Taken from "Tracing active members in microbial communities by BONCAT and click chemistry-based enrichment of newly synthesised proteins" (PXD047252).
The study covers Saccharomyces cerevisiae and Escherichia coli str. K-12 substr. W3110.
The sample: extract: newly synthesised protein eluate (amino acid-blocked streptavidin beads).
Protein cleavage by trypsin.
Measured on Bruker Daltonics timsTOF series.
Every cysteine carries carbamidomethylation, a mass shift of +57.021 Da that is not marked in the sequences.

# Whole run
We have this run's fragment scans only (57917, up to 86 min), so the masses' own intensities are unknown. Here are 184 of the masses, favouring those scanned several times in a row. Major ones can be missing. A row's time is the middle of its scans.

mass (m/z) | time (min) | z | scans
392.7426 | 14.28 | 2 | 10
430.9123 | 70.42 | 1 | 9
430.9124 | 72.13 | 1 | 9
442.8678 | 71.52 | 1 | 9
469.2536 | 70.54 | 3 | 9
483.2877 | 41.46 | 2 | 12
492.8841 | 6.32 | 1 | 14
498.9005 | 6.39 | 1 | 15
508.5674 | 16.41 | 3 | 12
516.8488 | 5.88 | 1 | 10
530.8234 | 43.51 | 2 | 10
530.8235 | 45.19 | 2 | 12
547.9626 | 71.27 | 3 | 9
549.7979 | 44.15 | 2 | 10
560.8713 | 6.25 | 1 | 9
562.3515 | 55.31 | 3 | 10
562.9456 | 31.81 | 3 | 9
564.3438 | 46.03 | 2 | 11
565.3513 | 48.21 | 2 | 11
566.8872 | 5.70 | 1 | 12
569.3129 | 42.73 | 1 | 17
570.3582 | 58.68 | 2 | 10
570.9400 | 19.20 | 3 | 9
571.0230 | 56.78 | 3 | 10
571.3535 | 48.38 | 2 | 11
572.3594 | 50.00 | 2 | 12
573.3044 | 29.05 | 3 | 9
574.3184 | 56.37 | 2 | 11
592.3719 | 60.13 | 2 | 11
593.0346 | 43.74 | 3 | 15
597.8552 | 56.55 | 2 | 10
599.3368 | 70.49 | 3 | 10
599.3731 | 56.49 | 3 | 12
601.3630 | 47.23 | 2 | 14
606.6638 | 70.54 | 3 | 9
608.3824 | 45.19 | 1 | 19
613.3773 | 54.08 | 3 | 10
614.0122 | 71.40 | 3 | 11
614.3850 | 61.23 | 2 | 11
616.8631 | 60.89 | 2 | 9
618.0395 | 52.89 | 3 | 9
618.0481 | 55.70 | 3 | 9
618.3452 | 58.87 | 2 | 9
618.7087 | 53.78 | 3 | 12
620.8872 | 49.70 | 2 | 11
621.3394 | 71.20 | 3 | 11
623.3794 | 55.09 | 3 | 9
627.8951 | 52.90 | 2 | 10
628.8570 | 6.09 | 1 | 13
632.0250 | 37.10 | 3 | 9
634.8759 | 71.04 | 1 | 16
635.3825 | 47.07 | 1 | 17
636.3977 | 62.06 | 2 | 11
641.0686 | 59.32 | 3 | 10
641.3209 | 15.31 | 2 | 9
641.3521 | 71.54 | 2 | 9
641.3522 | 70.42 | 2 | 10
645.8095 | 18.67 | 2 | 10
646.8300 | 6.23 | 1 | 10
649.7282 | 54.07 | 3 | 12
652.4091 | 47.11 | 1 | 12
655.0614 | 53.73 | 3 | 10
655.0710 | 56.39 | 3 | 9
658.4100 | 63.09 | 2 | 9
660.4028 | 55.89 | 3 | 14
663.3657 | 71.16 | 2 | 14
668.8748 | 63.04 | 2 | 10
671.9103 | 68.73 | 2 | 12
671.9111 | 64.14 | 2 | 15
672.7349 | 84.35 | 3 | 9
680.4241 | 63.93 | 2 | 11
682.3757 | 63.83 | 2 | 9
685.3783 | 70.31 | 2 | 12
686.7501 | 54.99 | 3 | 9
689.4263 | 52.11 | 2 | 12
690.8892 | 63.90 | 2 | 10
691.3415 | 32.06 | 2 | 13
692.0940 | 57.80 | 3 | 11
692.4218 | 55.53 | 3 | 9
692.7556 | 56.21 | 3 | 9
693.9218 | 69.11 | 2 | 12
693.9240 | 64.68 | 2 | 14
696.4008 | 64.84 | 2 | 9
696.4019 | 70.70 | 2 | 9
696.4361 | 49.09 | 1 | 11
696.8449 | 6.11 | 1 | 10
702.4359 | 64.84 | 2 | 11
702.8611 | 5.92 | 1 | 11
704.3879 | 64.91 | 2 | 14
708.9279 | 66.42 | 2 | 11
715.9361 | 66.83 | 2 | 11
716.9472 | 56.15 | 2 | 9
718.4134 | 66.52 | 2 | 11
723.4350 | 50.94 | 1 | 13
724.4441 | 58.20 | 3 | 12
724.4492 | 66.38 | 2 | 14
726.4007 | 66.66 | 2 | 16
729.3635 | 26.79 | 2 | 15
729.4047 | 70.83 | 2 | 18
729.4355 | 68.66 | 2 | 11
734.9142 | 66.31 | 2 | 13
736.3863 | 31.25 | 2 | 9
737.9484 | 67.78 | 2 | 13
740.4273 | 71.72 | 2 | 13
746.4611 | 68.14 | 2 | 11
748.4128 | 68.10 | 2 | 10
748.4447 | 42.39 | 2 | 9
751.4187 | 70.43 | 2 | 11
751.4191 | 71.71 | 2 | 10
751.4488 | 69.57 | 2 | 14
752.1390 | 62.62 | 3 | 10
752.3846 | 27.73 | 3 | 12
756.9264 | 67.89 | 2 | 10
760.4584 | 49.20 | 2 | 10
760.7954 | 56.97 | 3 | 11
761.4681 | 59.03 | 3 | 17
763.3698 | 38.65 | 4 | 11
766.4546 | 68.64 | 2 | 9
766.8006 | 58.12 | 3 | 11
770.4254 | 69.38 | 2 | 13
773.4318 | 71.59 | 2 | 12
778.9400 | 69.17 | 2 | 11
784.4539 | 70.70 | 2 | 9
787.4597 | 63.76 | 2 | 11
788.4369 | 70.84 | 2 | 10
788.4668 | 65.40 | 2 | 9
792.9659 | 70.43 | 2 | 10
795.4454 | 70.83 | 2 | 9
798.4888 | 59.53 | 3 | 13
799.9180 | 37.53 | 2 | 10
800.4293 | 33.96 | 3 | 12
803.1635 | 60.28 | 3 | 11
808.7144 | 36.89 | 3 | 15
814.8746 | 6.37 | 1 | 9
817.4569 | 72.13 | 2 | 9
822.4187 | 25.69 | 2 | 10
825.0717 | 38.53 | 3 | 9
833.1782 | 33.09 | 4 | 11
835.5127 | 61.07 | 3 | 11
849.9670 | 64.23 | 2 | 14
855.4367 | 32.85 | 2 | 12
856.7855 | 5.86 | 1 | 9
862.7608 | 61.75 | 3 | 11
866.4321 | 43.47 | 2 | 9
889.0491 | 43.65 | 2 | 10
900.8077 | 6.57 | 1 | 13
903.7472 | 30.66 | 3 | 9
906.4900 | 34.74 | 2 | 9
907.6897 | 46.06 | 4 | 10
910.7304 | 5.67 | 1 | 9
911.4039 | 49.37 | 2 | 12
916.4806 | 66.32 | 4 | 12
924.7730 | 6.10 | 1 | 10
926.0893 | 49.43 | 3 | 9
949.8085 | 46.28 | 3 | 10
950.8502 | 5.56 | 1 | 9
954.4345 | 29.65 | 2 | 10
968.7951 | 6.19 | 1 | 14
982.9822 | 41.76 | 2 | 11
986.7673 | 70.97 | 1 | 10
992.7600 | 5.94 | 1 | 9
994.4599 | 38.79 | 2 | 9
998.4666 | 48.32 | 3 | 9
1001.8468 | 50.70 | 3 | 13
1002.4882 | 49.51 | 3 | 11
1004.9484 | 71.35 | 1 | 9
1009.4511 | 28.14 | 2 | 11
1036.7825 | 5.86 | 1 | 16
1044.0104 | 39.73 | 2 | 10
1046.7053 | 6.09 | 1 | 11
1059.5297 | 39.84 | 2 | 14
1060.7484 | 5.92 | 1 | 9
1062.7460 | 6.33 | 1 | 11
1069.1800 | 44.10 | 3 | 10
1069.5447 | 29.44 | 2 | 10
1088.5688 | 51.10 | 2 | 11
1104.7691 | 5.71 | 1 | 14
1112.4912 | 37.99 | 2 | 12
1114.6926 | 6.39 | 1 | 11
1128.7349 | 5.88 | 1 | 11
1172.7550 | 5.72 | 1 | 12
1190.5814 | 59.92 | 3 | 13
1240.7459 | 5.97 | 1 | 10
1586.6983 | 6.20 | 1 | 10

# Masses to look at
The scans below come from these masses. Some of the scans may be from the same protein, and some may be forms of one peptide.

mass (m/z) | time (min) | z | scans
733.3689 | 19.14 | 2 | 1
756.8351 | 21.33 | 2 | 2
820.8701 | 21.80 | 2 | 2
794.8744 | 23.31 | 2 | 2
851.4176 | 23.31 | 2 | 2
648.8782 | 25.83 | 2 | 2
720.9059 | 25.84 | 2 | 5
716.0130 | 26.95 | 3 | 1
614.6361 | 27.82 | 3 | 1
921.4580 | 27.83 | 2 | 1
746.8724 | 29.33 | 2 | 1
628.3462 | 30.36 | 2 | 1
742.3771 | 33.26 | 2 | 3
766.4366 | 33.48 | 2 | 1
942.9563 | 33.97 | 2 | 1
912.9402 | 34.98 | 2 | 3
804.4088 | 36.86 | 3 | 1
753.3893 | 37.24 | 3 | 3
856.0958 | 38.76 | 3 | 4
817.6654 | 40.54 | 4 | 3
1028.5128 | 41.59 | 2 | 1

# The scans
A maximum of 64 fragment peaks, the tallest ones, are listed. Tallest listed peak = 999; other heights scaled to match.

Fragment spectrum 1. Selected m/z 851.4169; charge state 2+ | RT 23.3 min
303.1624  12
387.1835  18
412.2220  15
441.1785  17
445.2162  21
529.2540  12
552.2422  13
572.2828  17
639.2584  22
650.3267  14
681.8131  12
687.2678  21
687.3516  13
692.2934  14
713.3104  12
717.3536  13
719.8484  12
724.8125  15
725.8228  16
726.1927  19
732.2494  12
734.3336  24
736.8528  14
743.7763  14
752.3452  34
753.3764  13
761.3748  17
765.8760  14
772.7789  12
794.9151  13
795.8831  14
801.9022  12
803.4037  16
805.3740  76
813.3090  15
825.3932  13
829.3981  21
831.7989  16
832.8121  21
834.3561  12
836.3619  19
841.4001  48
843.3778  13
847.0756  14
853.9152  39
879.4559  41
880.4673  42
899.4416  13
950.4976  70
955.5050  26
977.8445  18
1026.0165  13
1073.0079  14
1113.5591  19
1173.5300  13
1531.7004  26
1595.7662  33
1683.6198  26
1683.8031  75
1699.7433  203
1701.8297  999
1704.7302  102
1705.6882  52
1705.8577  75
Peak identities: y8 879.4559, y9 950.4976, y10 1113.5591, y14 1531.7004, b4 387.1835, b7 752.3452, b7-H2O 734.3336, b8-H2O 805.3740, precursor 1701.8297
Best match: IGTDTTYAPFSSKDAK
Certainty: very likely, 90%
Not ruled out: none found
Protein: Lysine/arginine/ornithine-binding periplasmic protein (argT, P09551)

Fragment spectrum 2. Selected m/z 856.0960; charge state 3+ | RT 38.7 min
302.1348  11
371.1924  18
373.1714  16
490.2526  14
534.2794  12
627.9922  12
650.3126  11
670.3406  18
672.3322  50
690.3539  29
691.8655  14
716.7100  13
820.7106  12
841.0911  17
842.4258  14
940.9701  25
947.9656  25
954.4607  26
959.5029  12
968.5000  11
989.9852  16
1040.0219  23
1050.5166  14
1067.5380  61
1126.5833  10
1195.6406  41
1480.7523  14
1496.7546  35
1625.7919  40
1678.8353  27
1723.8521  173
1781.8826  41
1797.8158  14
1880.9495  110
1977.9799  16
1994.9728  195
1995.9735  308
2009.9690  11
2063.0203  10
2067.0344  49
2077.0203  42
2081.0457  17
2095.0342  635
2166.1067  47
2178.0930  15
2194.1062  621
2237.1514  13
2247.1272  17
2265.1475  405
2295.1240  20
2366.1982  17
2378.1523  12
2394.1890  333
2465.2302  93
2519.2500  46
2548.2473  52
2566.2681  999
Peak identities: y22 2295.1240, b4 371.1924, b21 2178.0930, y20-H2O 2+ 1040.0219, precursor 2566.2681
Best match: GVDVVAYANQDLVYSDLAAGRLDAA
Certainty: long shot, 35%
Not ruled out: LSGELPSPLNPPPGCAFNARCRR, long shot, 20%
Different peptides fit this precursor.
Protein: Lysine/arginine/ornithine-binding periplasmic protein (argT, P09551), if the peptide is right

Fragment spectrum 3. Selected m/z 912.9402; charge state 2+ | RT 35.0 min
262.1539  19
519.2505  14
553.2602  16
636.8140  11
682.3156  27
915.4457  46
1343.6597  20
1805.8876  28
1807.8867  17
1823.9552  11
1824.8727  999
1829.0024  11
Peak identities: y2 262.1539, y5 519.2505, y6 682.3156, y11 2+ 636.8140, y12 1343.6597, b5 553.2602, precursor 1824.8727
Best match: [-17.0265]-QQEIAFSDKLYAADSR
Certainty: very likely, 90%
Not ruled out: none found
Protein: Lysine/arginine/ornithine-binding periplasmic protein (argT, P09551)

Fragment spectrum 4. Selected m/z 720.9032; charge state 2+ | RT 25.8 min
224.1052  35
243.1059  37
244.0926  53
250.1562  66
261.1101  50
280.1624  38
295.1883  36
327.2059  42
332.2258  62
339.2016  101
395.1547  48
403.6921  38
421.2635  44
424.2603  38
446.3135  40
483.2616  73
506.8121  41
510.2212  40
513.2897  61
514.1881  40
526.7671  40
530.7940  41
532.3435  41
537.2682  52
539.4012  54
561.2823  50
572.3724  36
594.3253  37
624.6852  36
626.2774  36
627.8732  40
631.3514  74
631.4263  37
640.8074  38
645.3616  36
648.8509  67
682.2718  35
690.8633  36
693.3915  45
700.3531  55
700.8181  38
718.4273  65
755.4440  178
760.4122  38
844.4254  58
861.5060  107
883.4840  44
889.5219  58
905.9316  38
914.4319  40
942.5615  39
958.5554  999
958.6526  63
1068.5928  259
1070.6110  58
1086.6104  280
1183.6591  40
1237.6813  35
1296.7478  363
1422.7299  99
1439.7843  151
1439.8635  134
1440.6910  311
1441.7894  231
Peak identities: y3 332.2258, y5 532.3435, y8 861.5060, y9 958.5554, y10 1086.6104, y12 1296.7478, b5 483.2616, b12 1237.6813, y10-H2O 1068.5928, b3-H2O 224.1052, internal PIQ 339.2016
Best match: GSPIQPTLDSLKGK
Certainty: near certain, 99%
Not ruled out: none found
Protein: Lysine/arginine/ornithine-binding periplasmic protein (argT, P09551)

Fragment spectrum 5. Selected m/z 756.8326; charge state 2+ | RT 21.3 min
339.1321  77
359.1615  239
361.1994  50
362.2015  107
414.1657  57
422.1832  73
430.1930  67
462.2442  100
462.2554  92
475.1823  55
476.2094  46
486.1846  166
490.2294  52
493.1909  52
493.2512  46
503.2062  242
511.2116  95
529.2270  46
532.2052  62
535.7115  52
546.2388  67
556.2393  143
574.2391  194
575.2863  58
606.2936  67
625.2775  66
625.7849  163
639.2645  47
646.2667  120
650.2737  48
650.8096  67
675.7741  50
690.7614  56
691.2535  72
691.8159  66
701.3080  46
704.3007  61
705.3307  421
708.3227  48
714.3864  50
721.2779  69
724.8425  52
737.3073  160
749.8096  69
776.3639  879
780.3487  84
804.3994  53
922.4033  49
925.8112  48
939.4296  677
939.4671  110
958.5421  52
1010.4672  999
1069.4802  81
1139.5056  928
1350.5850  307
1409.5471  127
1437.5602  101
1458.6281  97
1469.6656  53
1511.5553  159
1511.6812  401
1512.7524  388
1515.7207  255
Peak identities: y2 361.1994, y3 462.2442, y5 705.3307, y6 776.3639, y7 939.4296, y8 1010.4672, y9 1139.5056, b5 503.2062, b6 574.2391, b7 737.3073, y10-H2O 2+ 625.2775, y11-H2O 1350.5850, b5-NH3 486.1846, b6-H2O 556.2393, internal TQEA 430.1930
Best match: GSTQEAYANETWR
Certainty: near certain, 99%
Not ruled out: none found
Protein: Lysine/arginine/ornithine-binding periplasmic protein (argT, P09551)

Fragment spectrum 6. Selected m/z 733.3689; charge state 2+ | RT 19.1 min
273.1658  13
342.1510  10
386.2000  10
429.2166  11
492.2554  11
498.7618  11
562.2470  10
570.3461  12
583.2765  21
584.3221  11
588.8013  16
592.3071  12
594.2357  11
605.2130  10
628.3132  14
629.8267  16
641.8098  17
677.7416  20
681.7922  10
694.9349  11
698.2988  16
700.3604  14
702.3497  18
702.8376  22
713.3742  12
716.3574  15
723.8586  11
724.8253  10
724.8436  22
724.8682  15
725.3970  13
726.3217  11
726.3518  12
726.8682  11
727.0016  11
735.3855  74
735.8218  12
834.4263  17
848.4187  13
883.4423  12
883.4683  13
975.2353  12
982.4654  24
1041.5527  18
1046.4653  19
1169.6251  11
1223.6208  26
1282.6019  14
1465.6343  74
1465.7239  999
Peak identities: y5 583.2765, y6 698.2988, y8 982.4654, b8 883.4683
Best match: ALGELRQDGTYDK
Certainty: very likely, 90%
Not ruled out: none found
Protein: Lysine/arginine/ornithine-binding periplasmic protein (argT, P09551)

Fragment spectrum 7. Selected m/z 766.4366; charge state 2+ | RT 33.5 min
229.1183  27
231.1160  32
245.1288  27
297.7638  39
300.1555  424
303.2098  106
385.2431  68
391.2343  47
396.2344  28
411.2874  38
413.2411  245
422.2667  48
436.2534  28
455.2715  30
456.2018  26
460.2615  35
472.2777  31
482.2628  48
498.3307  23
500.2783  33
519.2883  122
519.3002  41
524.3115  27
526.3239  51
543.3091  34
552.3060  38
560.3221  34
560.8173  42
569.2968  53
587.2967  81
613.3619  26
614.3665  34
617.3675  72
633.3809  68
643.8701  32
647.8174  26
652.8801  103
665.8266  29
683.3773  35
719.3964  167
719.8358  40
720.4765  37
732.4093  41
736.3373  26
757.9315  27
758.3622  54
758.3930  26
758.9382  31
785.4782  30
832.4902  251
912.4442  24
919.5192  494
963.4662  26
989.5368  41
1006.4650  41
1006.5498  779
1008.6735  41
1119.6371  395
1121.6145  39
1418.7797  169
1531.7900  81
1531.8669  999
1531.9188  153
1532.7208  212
Peak identities: y2 303.2098, y4 519.2883, y6 719.3964, y7 832.4902, y8 919.5192, y8 2+ 460.2615, y9 1006.5498, y10 1119.6371, y10 2+ 560.3221, y13 1418.7797, b2 229.1183, b3 300.1555, b4 413.2411, b5 526.3239, b6 613.3619, y5-H2O 614.3665, y9-NH3 989.5368, y12-NH3 2+ 643.8701, a4 385.2431, a5 498.3307, precursor-NH3 2+ 757.9315, precursor 1531.8669
Best match: IDAIISSLSITDKR
Certainty: near certain, 99%
Not ruled out: none found
Protein: Lysine/arginine/ornithine-binding periplasmic protein (argT, P09551)

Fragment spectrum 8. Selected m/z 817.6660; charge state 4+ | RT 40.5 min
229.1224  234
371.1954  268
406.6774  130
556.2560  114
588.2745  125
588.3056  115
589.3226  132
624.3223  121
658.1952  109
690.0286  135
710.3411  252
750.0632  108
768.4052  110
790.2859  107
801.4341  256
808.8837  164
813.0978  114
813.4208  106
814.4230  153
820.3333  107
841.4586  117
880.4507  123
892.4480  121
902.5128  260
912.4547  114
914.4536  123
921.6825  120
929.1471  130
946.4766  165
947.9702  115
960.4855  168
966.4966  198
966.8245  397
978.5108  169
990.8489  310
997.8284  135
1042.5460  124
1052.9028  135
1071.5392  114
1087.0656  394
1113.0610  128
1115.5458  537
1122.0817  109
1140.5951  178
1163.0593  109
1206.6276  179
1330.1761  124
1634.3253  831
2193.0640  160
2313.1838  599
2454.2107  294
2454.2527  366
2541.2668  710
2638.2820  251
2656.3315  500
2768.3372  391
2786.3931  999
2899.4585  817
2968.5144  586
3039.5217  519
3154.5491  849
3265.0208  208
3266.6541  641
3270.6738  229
Peak identities: y20 2+ 1042.5460, y23 2313.1838, y24 2+ 1206.6276, y25 2541.2668, y26 2656.3315, y28 3+ 966.4966, y29 2968.5144, y30 3039.5217, y31 3154.5491, b2 229.1224, b4 371.1954, y22-NH3 2+ 1113.0610, y26-H2O 2638.2820, b7-NH3 710.3411, precursor-NH3 4+ 813.4208, precursor 2+ 1634.3253, y28 3+ 13C 966.8245
Best match: LDAALQDEVAASEGFLKQPAGKDFAFAGSSVK
Certainty: very likely, 90%
Not ruled out: none found
Protein: Lysine/arginine/ornithine-binding periplasmic protein (argT, P09551)

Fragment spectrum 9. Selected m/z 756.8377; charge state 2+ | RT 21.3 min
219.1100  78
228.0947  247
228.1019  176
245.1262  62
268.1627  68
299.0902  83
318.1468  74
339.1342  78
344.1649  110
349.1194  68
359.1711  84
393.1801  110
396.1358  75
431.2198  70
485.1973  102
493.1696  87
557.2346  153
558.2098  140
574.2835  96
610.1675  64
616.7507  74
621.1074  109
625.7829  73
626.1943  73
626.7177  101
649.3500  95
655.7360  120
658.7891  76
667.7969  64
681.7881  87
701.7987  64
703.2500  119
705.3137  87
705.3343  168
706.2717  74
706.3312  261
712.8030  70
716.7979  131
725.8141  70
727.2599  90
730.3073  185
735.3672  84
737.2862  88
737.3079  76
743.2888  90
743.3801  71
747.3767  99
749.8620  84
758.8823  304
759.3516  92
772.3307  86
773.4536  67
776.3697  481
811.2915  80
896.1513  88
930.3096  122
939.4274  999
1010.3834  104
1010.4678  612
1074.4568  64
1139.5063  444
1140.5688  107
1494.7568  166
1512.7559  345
Same precursor as scan 5 and at about the same time. The peaks in common include that scan's b7, y5, y6, y7, y8 and y9.
Peak identities: y5 705.3343, y6 776.3697, y7 939.4274, y8 1010.4678, y9 1139.5063, b7 737.3079, y2-NH3 344.1649, y6-NH3 759.3516, y10-NH3 2+ 625.7829, b3-H2O 228.0947, b5-H2O 485.1973
Best match: GSTQEAYANETWR
Certainty: very likely, 90%
Not ruled out: none found
Protein: Lysine/arginine/ornithine-binding periplasmic protein (argT, P09551)

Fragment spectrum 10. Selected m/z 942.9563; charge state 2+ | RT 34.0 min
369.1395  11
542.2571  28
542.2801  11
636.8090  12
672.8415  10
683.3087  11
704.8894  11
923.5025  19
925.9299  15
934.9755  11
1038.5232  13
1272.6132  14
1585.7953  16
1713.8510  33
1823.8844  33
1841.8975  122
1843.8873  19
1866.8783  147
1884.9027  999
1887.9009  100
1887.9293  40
Peak identities: y8 923.5025, y9 1038.5232, y11 1272.6132, y11 2+ 636.8090, y14 1585.7953, y15 1713.8510, b4 542.2571, precursor 1884.9027
Best match: [+43.0058]-QQEIAFSDKLYAADSR
Certainty: toss-up, 40%
Not ruled out: none found
Protein: Lysine/arginine/ornithine-binding periplasmic protein (argT, P09551), if the peptide is right

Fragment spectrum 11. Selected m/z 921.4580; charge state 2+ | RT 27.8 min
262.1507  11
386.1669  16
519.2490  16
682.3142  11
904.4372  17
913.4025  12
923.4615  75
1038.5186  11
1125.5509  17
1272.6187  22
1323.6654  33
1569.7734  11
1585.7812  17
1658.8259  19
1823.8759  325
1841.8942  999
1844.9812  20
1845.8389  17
Compared with scan 3, this peptide measures about 17.04 Da heavier. Shared peaks include that scan's y2, y5 and y6.
Peak identities: y2 262.1507, y5 519.2490, y6 682.3142, y9 1038.5186, y10 1125.5509, y11 1272.6187, y14 1585.7812, b3 386.1669, b11 1323.6654, precursor 1841.8942
Best match: QQEIAFSDKLYAADSR
Certainty: very likely, 90%
Not ruled out: none found
Protein: Lysine/arginine/ornithine-binding periplasmic protein (argT, P09551)

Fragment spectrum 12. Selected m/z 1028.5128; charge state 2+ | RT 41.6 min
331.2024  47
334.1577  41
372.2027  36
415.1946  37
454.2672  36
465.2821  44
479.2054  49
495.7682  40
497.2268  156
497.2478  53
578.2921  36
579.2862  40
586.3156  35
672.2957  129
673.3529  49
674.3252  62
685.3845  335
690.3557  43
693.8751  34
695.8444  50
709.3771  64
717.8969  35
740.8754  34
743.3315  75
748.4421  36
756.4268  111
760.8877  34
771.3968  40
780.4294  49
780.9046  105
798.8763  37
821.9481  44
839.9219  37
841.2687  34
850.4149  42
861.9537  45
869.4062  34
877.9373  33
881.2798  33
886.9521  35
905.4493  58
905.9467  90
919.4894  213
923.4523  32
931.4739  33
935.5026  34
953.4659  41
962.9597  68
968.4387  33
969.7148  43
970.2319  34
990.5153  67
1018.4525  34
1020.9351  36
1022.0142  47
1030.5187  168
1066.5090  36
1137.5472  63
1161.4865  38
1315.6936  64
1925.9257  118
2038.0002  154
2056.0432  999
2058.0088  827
Peak identities: y3 334.1577, y4 497.2268, y6 709.3771, y9 1066.5090, y10 1137.5472, b6 586.3156, b7 685.3845, b8 756.4268, b9 919.4894, b10 990.5153, b10 2+ 495.7682, b13 2+ 674.3252, b16 2+ 861.9537, b17 2+ 905.4493, b18 2+ 962.9597, y4-H2O 479.2054, y5-H2O 578.2921, b15-H2O 2+ 771.3968, b17 2+ 13C 905.9467
Best match: SKGVDVVAYANQDLVYSDL
Certainty: near certain, 99%
Not ruled out: none found
Protein: Lysine/arginine/ornithine-binding periplasmic protein (argT, P09551)

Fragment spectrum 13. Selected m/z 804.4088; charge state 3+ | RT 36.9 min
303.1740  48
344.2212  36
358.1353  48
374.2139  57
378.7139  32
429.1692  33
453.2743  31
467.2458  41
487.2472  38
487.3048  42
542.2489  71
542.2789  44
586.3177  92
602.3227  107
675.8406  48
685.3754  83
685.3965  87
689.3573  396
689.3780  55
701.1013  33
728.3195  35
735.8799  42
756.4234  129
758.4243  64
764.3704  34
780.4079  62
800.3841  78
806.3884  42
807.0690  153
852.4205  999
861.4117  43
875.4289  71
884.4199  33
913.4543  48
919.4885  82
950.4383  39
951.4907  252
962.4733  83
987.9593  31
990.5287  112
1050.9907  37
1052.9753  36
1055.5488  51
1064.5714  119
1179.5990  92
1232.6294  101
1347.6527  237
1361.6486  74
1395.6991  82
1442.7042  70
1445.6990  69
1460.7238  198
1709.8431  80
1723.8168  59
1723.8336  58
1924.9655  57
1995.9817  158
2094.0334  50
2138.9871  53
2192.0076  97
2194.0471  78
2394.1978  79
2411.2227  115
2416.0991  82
Compared with scan 12, this peptide measures about 355.19 Da heavier. Shared peaks include that scan's b6, b7, b8, b9 and b10. Moved by the same mass: that scan's y3 to 689.3573 (y7 here), y4 to 852.4205 (y8 here), y6 to 1064.5714 (y10 here).
Peak identities: y3 303.1740, y4 374.2139, y5 487.3048, y6 602.3227, y7 689.3573, y8 852.4205, y9 951.4907, y10 1064.5714, y11 1179.5990, y17 2+ 913.4543, b5 487.2472, b6 586.3177, b7 685.3965, b8 756.4234, b8 2+ 378.7139, b9 919.4885, b10 990.5287, b12 1232.6294, b13 1347.6527, b14 1460.7238, b15 2+ 780.4079, y9-H2O 2+ 467.2458, b14-H2O 1442.7042, precursor 2411.2227, internal NQD 358.1353, internal ANQD 429.1692
Best match: SKGVDVVAYANQDLVYSDLAAGR
Certainty: near certain, 99%
Not ruled out: none found
Protein: Lysine/arginine/ornithine-binding periplasmic protein (argT, P09551)

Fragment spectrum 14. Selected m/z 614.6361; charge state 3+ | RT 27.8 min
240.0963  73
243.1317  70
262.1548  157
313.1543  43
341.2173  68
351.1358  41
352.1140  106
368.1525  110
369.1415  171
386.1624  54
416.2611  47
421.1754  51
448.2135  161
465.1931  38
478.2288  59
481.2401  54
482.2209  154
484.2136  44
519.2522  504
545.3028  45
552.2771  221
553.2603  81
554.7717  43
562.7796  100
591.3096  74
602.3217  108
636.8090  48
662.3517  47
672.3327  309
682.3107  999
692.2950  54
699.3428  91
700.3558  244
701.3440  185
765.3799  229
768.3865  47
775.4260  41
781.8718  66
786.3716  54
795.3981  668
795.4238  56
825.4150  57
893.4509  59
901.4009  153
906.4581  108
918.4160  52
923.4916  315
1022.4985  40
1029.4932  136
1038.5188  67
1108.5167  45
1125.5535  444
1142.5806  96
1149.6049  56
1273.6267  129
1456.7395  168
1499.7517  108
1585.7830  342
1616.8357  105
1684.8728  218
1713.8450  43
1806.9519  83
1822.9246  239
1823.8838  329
The same neutral mass as scan 11, at another charge and at about the same time. Recurring here: that scan's b3, y5, y6, y9, y10 and y14.
Peak identities: y4 448.2135, y5 519.2522, y6 682.3107, y7 795.3981, y8 923.4916, y9 1038.5188, y10 1125.5535, y11 2+ 636.8090, y12 2+ 672.3327, y13 1456.7395, y14 1585.7830, y15 1713.8450, b3 386.1624, y8-NH3 906.4581, y10-NH3 1108.5167, y10-NH3 2+ 554.7717, b2-NH3 240.0963, b3-H2O 368.1525, b3-NH3 369.1415, b4-H2O 481.2401, b4-NH3 482.2209, b5-H2O 552.2771, b5-NH3 553.2603, b6-H2O 699.3428, b7-H2O 786.3716, b8-H2O 901.4009, b9-H2O 1029.4932, b10-H2O 1142.5806, b14-H2O 2+ 781.8718, internal EI 243.1317, internal FSDK 478.2288
Best match: QQEIAFSDKLYAADSR
Certainty: near certain, 99%
Not ruled out: none found
Protein: Lysine/arginine/ornithine-binding periplasmic protein (argT, P09551)

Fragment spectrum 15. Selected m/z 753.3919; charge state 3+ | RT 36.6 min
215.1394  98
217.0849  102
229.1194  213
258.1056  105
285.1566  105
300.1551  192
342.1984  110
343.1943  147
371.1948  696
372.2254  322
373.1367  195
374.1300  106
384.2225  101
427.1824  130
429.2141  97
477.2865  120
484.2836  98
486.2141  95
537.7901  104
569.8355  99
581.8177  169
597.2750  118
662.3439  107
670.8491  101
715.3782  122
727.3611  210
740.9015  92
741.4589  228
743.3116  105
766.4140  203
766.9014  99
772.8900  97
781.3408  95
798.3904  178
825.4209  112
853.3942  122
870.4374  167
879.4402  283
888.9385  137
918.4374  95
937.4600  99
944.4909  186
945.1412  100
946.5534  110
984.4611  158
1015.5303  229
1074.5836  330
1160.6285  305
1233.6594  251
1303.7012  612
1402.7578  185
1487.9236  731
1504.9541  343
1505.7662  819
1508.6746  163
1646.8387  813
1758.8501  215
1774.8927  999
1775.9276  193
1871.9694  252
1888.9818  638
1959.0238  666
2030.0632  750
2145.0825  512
Relative to scan 8, this peptide measures about 1009.48 Da lighter. Shared peaks include scan 8's b2 and b4. Moved by the same mass: that scan's y23 to 1303.7012 (y13 here), y26 to 1646.8387 (y16 here), y29 to 1959.0238 (y19 here), y30 to 2030.0632 (y20 here), y31 to 2145.0825 (y21 here).
Peak identities: y4 372.2254, y7 741.4589, y10 1074.5836, y10 2+ 537.7901, y13 1303.7012, y14 1402.7578, y15 2+ 766.4140, y16 1646.8387, y17 1774.8927, y18 2+ 944.4909, y19 1959.0238, y20 2030.0632, y20 2+ 1015.5303, y21 2145.0825, b2 229.1194, b3 300.1551, b4 371.1948, b5 484.2836, b7 727.3611, y17-NH3 2+ 879.4402, b9-H2O 937.4600, internal QDE 373.1367, internal AALQ 384.2225
Best match: LDAALQDEVAASEGFLKQPAGK
Certainty: near certain, 99%
Not ruled out: none found
Protein: Lysine/arginine/ornithine-binding periplasmic protein (argT, P09551)

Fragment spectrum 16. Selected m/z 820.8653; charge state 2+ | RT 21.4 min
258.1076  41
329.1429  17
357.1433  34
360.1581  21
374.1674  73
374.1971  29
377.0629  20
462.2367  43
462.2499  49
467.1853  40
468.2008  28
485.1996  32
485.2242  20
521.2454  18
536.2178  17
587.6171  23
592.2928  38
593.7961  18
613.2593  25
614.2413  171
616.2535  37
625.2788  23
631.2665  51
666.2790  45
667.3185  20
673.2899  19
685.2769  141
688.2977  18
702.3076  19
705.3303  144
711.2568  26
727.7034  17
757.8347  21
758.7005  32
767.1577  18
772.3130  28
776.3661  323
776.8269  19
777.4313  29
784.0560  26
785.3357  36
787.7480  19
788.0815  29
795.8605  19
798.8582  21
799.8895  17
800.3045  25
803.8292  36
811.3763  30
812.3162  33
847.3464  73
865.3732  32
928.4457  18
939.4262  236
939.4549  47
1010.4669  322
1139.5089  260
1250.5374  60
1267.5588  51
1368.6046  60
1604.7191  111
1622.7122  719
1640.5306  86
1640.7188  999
Against scan 9, this peptide measures about 128.06 Da heavier. Recurring here: scan 9's y5, y6, y7, y8 and y9. Shifted by that mass: scan 9's b7 to 865.3732 (b8 here).
Peak identities: y3 462.2499, y5 705.3303, y6 776.3661, y7 939.4262, y8 1010.4669, y9 1139.5089, y10 1267.5588, y11 1368.6046, b4 374.1674, b6 631.2665, b7 702.3076, b8 865.3732, y5-NH3 688.2977, y10-NH3 1250.5374, y10-H2O 2+ 625.2788, b4-NH3 357.1433, b5-NH3 485.1996, b6-H2O 613.2593, b6-NH3 614.2413, b7-NH3 685.2769, b8-H2O 847.3464, precursor 1640.7188, internal QE 258.1076, internal QEA 329.1429
Best match: QGSTQEAYANETWR
Certainty: near certain, 99%
Not ruled out: none found
Protein: Lysine/arginine/ornithine-binding periplasmic protein (argT, P09551)

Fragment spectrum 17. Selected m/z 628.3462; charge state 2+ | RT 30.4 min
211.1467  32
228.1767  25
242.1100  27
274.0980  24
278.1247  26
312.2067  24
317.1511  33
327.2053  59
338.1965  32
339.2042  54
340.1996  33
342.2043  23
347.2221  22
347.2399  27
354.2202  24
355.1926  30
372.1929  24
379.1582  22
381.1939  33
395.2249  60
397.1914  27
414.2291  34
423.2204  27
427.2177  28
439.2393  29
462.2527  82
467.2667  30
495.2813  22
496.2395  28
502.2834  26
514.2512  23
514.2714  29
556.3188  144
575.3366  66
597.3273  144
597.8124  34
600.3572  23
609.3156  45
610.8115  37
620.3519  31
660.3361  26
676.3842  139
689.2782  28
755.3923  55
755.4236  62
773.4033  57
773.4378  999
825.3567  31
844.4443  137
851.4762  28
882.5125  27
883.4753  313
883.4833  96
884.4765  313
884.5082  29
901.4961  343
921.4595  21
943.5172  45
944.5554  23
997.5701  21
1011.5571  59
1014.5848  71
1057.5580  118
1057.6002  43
Compared with scan 4, this peptide measures about 185.11 Da lighter. Moved by the same mass: that scan's y5 to 347.2221 (y3 here), y8 to 676.3842 (y6 here), y9 to 773.4378 (y7 here), y10 to 901.4961 (y8 here).
Peak identities: y3 347.2221, y4 462.2527, y5 575.3366, y6 676.3842, y7 773.4378, y8 901.4961, y9 1014.5848, y10 2+ 556.3188, b3 242.1100, b4 355.1926, y7-H2O 755.4236, y8-H2O 883.4833, y8-NH3 884.4765, internal PTLD 427.2177, internal PTLDS 514.2512
Best match: GSPIQPTLDSLK
Certainty: near certain, 99%
Not ruled out: none found
Protein: Lysine/arginine/ornithine-binding periplasmic protein (argT, P09551)

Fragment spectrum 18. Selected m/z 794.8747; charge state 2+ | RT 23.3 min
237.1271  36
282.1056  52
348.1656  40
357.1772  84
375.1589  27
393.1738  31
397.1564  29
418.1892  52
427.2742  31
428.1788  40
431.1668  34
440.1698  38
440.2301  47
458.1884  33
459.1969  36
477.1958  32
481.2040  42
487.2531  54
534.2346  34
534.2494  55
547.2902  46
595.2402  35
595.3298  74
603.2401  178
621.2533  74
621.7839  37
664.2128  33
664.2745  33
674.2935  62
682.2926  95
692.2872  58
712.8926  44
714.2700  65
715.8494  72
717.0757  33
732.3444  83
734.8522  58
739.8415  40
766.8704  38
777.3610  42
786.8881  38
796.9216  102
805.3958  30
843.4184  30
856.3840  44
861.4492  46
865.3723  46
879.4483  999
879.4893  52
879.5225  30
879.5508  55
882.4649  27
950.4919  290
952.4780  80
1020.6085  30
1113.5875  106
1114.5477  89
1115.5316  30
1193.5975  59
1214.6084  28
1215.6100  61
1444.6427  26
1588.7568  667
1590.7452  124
Peak identities: y8 879.4483, y8 2+ 440.2301, y9 950.4919, y11 1214.6084, y13 2+ 715.8494, y8-H2O 861.4492, b5-H2O 458.1884, b6-H2O 621.2533, b7-H2O 692.2872, internal SSKD 418.1892, internal PFSSK 547.2902
Best match: GTDTTYAPFSSKDAK
Certainty: likely, 80%
Not ruled out: none found
Protein: Lysine/arginine/ornithine-binding periplasmic protein (argT, P09551), if the peptide is right

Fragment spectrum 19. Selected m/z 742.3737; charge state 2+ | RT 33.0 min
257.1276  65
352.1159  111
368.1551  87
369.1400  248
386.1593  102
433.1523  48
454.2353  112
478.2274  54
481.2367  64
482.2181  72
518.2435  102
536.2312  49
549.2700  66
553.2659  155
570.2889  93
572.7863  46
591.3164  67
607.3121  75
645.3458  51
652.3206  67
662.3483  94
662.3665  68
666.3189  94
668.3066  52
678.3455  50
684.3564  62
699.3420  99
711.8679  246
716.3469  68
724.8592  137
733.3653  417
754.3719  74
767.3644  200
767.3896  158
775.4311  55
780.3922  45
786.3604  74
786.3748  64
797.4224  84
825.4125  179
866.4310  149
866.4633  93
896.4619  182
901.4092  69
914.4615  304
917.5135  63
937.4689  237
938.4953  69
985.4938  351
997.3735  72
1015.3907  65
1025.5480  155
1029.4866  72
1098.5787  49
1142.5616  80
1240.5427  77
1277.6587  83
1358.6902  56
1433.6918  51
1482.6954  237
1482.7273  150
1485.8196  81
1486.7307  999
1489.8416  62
Relative to scan 14, this peptide measures about 358.15 Da lighter. Recurring here: that scan's b3. Moved by the same mass: that scan's y10 to 767.3896 (y7 here), y13 to 1098.5787 (y10 here).
Peak identities: y7 767.3896, y8 914.4615, y9 985.4938, y10 1098.5787, y12 2+ 678.3455, b2 257.1276, b3 386.1593, b5 570.2889, y6-H2O 662.3483, y8-H2O 896.4619, b3-H2O 368.1551, b3-NH3 369.1400, b4-H2O 481.2367, b4-NH3 482.2181, b5-NH3 553.2659, b6-H2O 699.3420, b7-H2O 786.3748, b8-H2O 901.4092, b9-H2O 1029.4866, b10-H2O 1142.5616, precursor-H2O 2+ 733.3653, internal FSDK 478.2274
Best match: QQEIAFSDKLYAA
Certainty: near certain, 99%
Not ruled out: none found
Protein: Lysine/arginine/ornithine-binding periplasmic protein (argT, P09551)

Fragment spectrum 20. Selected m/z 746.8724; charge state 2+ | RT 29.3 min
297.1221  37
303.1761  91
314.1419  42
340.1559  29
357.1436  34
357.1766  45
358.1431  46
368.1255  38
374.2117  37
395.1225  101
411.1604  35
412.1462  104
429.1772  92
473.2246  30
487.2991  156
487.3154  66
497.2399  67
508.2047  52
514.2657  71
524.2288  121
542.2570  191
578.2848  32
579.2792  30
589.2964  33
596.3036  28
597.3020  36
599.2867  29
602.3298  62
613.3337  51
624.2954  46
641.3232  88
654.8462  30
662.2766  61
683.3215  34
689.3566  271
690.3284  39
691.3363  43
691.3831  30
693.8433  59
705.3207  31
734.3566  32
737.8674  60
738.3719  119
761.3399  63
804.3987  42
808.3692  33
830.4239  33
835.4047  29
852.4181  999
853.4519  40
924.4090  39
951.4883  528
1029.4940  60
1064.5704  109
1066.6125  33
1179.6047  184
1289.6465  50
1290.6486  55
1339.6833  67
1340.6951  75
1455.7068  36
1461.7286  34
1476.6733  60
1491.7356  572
Relative to scan 13, the neutral mass is about 918.47 Da lighter. Recurring here: that scan's y4, y5, y6, y7, y8, y9, y10 and y11. Shifted by that mass: scan 13's b13 to 429.1772 (b4 here), b14 to 542.2570 (b5 here).
Peak identities: y3 303.1761, y4 374.2117, y5 487.2991, y6 602.3298, y7 689.3566, y8 852.4181, y9 951.4883, y10 1064.5704, y11 1179.6047, b3 314.1419, b4 429.1772, b5 542.2570, b6 641.3232, b7 804.3987, y8-NH3 835.4047, y12-H2O 1289.6465, y12-NH3 1290.6486, b3-NH3 297.1221, b4-H2O 411.1604, b4-NH3 412.1462, b6-NH3 624.2954, a6 613.3337, precursor-H2O 2+ 737.8674, precursor-NH3 2+ 738.3719, internal QDL 357.1766
Best match: ANQDLVYSDLAAGR
Certainty: near certain, 99%
Not ruled out: none found
Protein: Lysine/arginine/ornithine-binding periplasmic protein (argT, P09551)

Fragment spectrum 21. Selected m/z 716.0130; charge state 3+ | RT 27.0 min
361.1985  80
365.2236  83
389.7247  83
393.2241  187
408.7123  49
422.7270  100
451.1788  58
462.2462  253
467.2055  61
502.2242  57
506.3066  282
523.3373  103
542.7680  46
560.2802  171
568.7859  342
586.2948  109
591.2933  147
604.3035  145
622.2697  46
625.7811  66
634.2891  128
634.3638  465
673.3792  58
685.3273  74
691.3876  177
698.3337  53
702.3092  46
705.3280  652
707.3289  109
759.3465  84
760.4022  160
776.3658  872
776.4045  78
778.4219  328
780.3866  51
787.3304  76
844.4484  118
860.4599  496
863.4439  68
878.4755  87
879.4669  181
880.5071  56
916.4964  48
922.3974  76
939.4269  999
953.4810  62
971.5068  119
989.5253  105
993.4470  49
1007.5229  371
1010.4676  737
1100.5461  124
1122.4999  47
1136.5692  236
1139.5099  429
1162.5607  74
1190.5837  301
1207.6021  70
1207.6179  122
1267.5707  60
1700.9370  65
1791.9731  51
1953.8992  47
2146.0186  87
Compared with scan 16, this peptide measures about 505.30 Da heavier. The peaks in common include scan 16's y3, y5, y6, y7, y8, y9 and y10. Moved by the same mass: scan 16's b4 to 879.4669 (b9 here), b6 to 1136.5692 (b11 here), b7 to 1207.6021 (b12 here).
Peak identities: y2 361.1985, y3 462.2462, y4 591.2933, y5 705.3280, y6 776.3658, y7 939.4269, y8 1010.4676, y9 1139.5099, y10 1267.5707, y10 2+ 634.2891, b4 393.2241, b5 506.3066, b6 634.3638, b7 691.3876, b8 778.4219, b9 879.4669, b10 1007.5229, b11 1136.5692, b11 2+ 568.7859, b12 1207.6021, b12 2+ 604.3035, y6-NH3 759.3465, y7-NH3 922.3974, y8-NH3 993.4470, y9-NH3 1122.4999, y10-NH3 2+ 625.7811, b7-H2O 673.3792, b8-H2O 760.4022, b10-H2O 989.5253, b11-NH3 2+ 560.2802, b12-NH3 1190.5837, b18-H2O 1953.8992, precursor 2146.0186
Best match: HVGVLQGSTQEAYANETWR
Certainty: near certain, 99%
Not ruled out: none found
Protein: Lysine/arginine/ornithine-binding periplasmic protein (argT, P09551)

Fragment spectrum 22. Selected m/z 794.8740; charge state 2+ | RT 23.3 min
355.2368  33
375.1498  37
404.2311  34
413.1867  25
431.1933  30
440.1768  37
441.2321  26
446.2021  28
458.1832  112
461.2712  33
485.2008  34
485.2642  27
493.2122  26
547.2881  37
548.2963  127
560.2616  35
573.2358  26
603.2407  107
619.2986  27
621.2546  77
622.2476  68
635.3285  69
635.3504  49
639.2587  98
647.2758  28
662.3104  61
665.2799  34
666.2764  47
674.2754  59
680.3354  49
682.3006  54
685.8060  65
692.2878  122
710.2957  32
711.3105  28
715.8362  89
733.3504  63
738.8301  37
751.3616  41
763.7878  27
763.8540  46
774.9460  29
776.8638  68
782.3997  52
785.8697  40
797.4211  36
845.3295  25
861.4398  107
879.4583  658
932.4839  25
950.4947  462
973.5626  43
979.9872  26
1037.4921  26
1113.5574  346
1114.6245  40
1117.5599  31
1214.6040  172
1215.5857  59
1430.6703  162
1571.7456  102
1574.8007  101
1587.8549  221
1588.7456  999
Compared with scan 1, the neutral mass is about 113.09 Da lighter. Recurring here: that scan's y8, y9 and y10. Shifted by that mass: scan 1's b7 to 639.2587 (b6 here).
Peak identities: y4 461.2712, y5 548.2963, y6 635.3285, y7 782.3997, y8 879.4583, y9 950.4947, y10 1113.5574, y11 1214.6040, y13 1430.6703, y13 2+ 715.8362, b4 375.1498, b6 639.2587, b7 710.2957, y8-H2O 861.4398, y9-H2O 932.4839, b5-H2O 458.1832, b6-H2O 621.2546, b7-H2O 692.2878, a7 682.3006, precursor-H2O 2+ 785.8697, precursor 1588.7456, internal PFSSK 547.2881, internal PFSSKD 662.3104
Best match: GTDTTYAPFSSKDAK
Certainty: near certain, 99%
Not ruled out: none found
Protein: Lysine/arginine/ornithine-binding periplasmic protein (argT, P09551)

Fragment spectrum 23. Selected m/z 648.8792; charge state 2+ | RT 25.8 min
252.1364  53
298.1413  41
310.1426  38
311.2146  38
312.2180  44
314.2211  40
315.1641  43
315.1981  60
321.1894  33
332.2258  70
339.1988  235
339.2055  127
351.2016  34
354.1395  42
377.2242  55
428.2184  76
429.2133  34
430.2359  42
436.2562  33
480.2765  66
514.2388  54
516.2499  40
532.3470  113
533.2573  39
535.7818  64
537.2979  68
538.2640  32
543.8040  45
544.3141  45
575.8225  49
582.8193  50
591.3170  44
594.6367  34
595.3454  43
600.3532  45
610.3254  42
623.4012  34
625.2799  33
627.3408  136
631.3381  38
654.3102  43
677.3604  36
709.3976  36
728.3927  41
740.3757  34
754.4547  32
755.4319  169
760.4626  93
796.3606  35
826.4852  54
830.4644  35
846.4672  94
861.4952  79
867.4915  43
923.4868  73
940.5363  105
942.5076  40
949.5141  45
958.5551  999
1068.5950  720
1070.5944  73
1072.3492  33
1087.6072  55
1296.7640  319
Compared with scan 4, the neutral mass is about 144.05 Da lighter. The peaks in common include scan 4's y3, y5, y8 and y9. Shifted by that mass: scan 4's b5 to 339.2055 (b3 here).
Peak identities: y3 332.2258, y5 532.3470, y7 760.4626, y8 861.4952, y9 958.5551, y10 2+ 543.8040, y11 2+ 600.3532, b3 339.2055, b4 436.2562, b5 537.2979, b11 2+ 575.8225, y3-NH3 315.1981, y9-H2O 940.5363, y10-H2O 1068.5950, b3-H2O 321.1894
Best match: PIQPTLDSLKGK
Certainty: near certain, 99%
Not ruled out: none found
Protein: Lysine/arginine/ornithine-binding periplasmic protein (argT, P09551)

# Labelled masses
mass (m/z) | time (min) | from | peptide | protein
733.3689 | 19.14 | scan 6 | ALGELRQDGTYDK | argT
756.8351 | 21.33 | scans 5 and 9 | GSTQEAYANETWR | argT
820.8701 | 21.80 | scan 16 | QGSTQEAYANETWR | argT
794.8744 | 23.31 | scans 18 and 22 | GTDTTYAPFSSKDAK | argT
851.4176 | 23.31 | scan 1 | IGTDTTYAPFSSKDAK | argT
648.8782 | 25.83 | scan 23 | PIQPTLDSLKGK | argT
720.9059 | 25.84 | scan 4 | GSPIQPTLDSLKGK | argT
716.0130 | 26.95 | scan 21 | HVGVLQGSTQEAYANETWR | argT
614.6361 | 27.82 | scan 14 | QQEIAFSDKLYAADSR | argT
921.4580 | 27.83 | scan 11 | QQEIAFSDKLYAADSR | argT
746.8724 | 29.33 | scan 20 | ANQDLVYSDLAAGR | argT
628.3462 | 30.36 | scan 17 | GSPIQPTLDSLK | argT
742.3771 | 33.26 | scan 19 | QQEIAFSDKLYAA | argT
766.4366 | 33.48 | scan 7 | IDAIISSLSITDKR | argT
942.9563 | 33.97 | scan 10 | [+43.0058]-QQEIAFSDKLYAADSR (only a guess) | argT, if the peptide is right
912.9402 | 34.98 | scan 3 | [-17.0265]-QQEIAFSDKLYAADSR | argT
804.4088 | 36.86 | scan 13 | SKGVDVVAYANQDLVYSDLAAGR | argT
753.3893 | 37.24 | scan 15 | LDAALQDEVAASEGFLKQPAGK | argT
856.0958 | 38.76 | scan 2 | GVDVVAYANQDLVYSDLAAGRLDAA (only a guess) | argT, if the peptide is right
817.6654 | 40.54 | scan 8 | LDAALQDEVAASEGFLKQPAGKDFAFAGSSVK | argT
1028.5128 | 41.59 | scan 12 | SKGVDVVAYANQDLVYSDL | argT

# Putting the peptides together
- Scans 1, 3, 4, 5, 6, 7, 8, 9, 11, 12, 13, 14, 15, 16, 17, 19, 20, 21, 22 and 23: 17 peptides of Lysine/arginine/ornithine-binding periplasmic protein (argT, P09551). These scans cover residues 30-45, 86-115, 121-208 and 235-247 of its 260 residues. Scans 2, 10 and 18 may belong here too.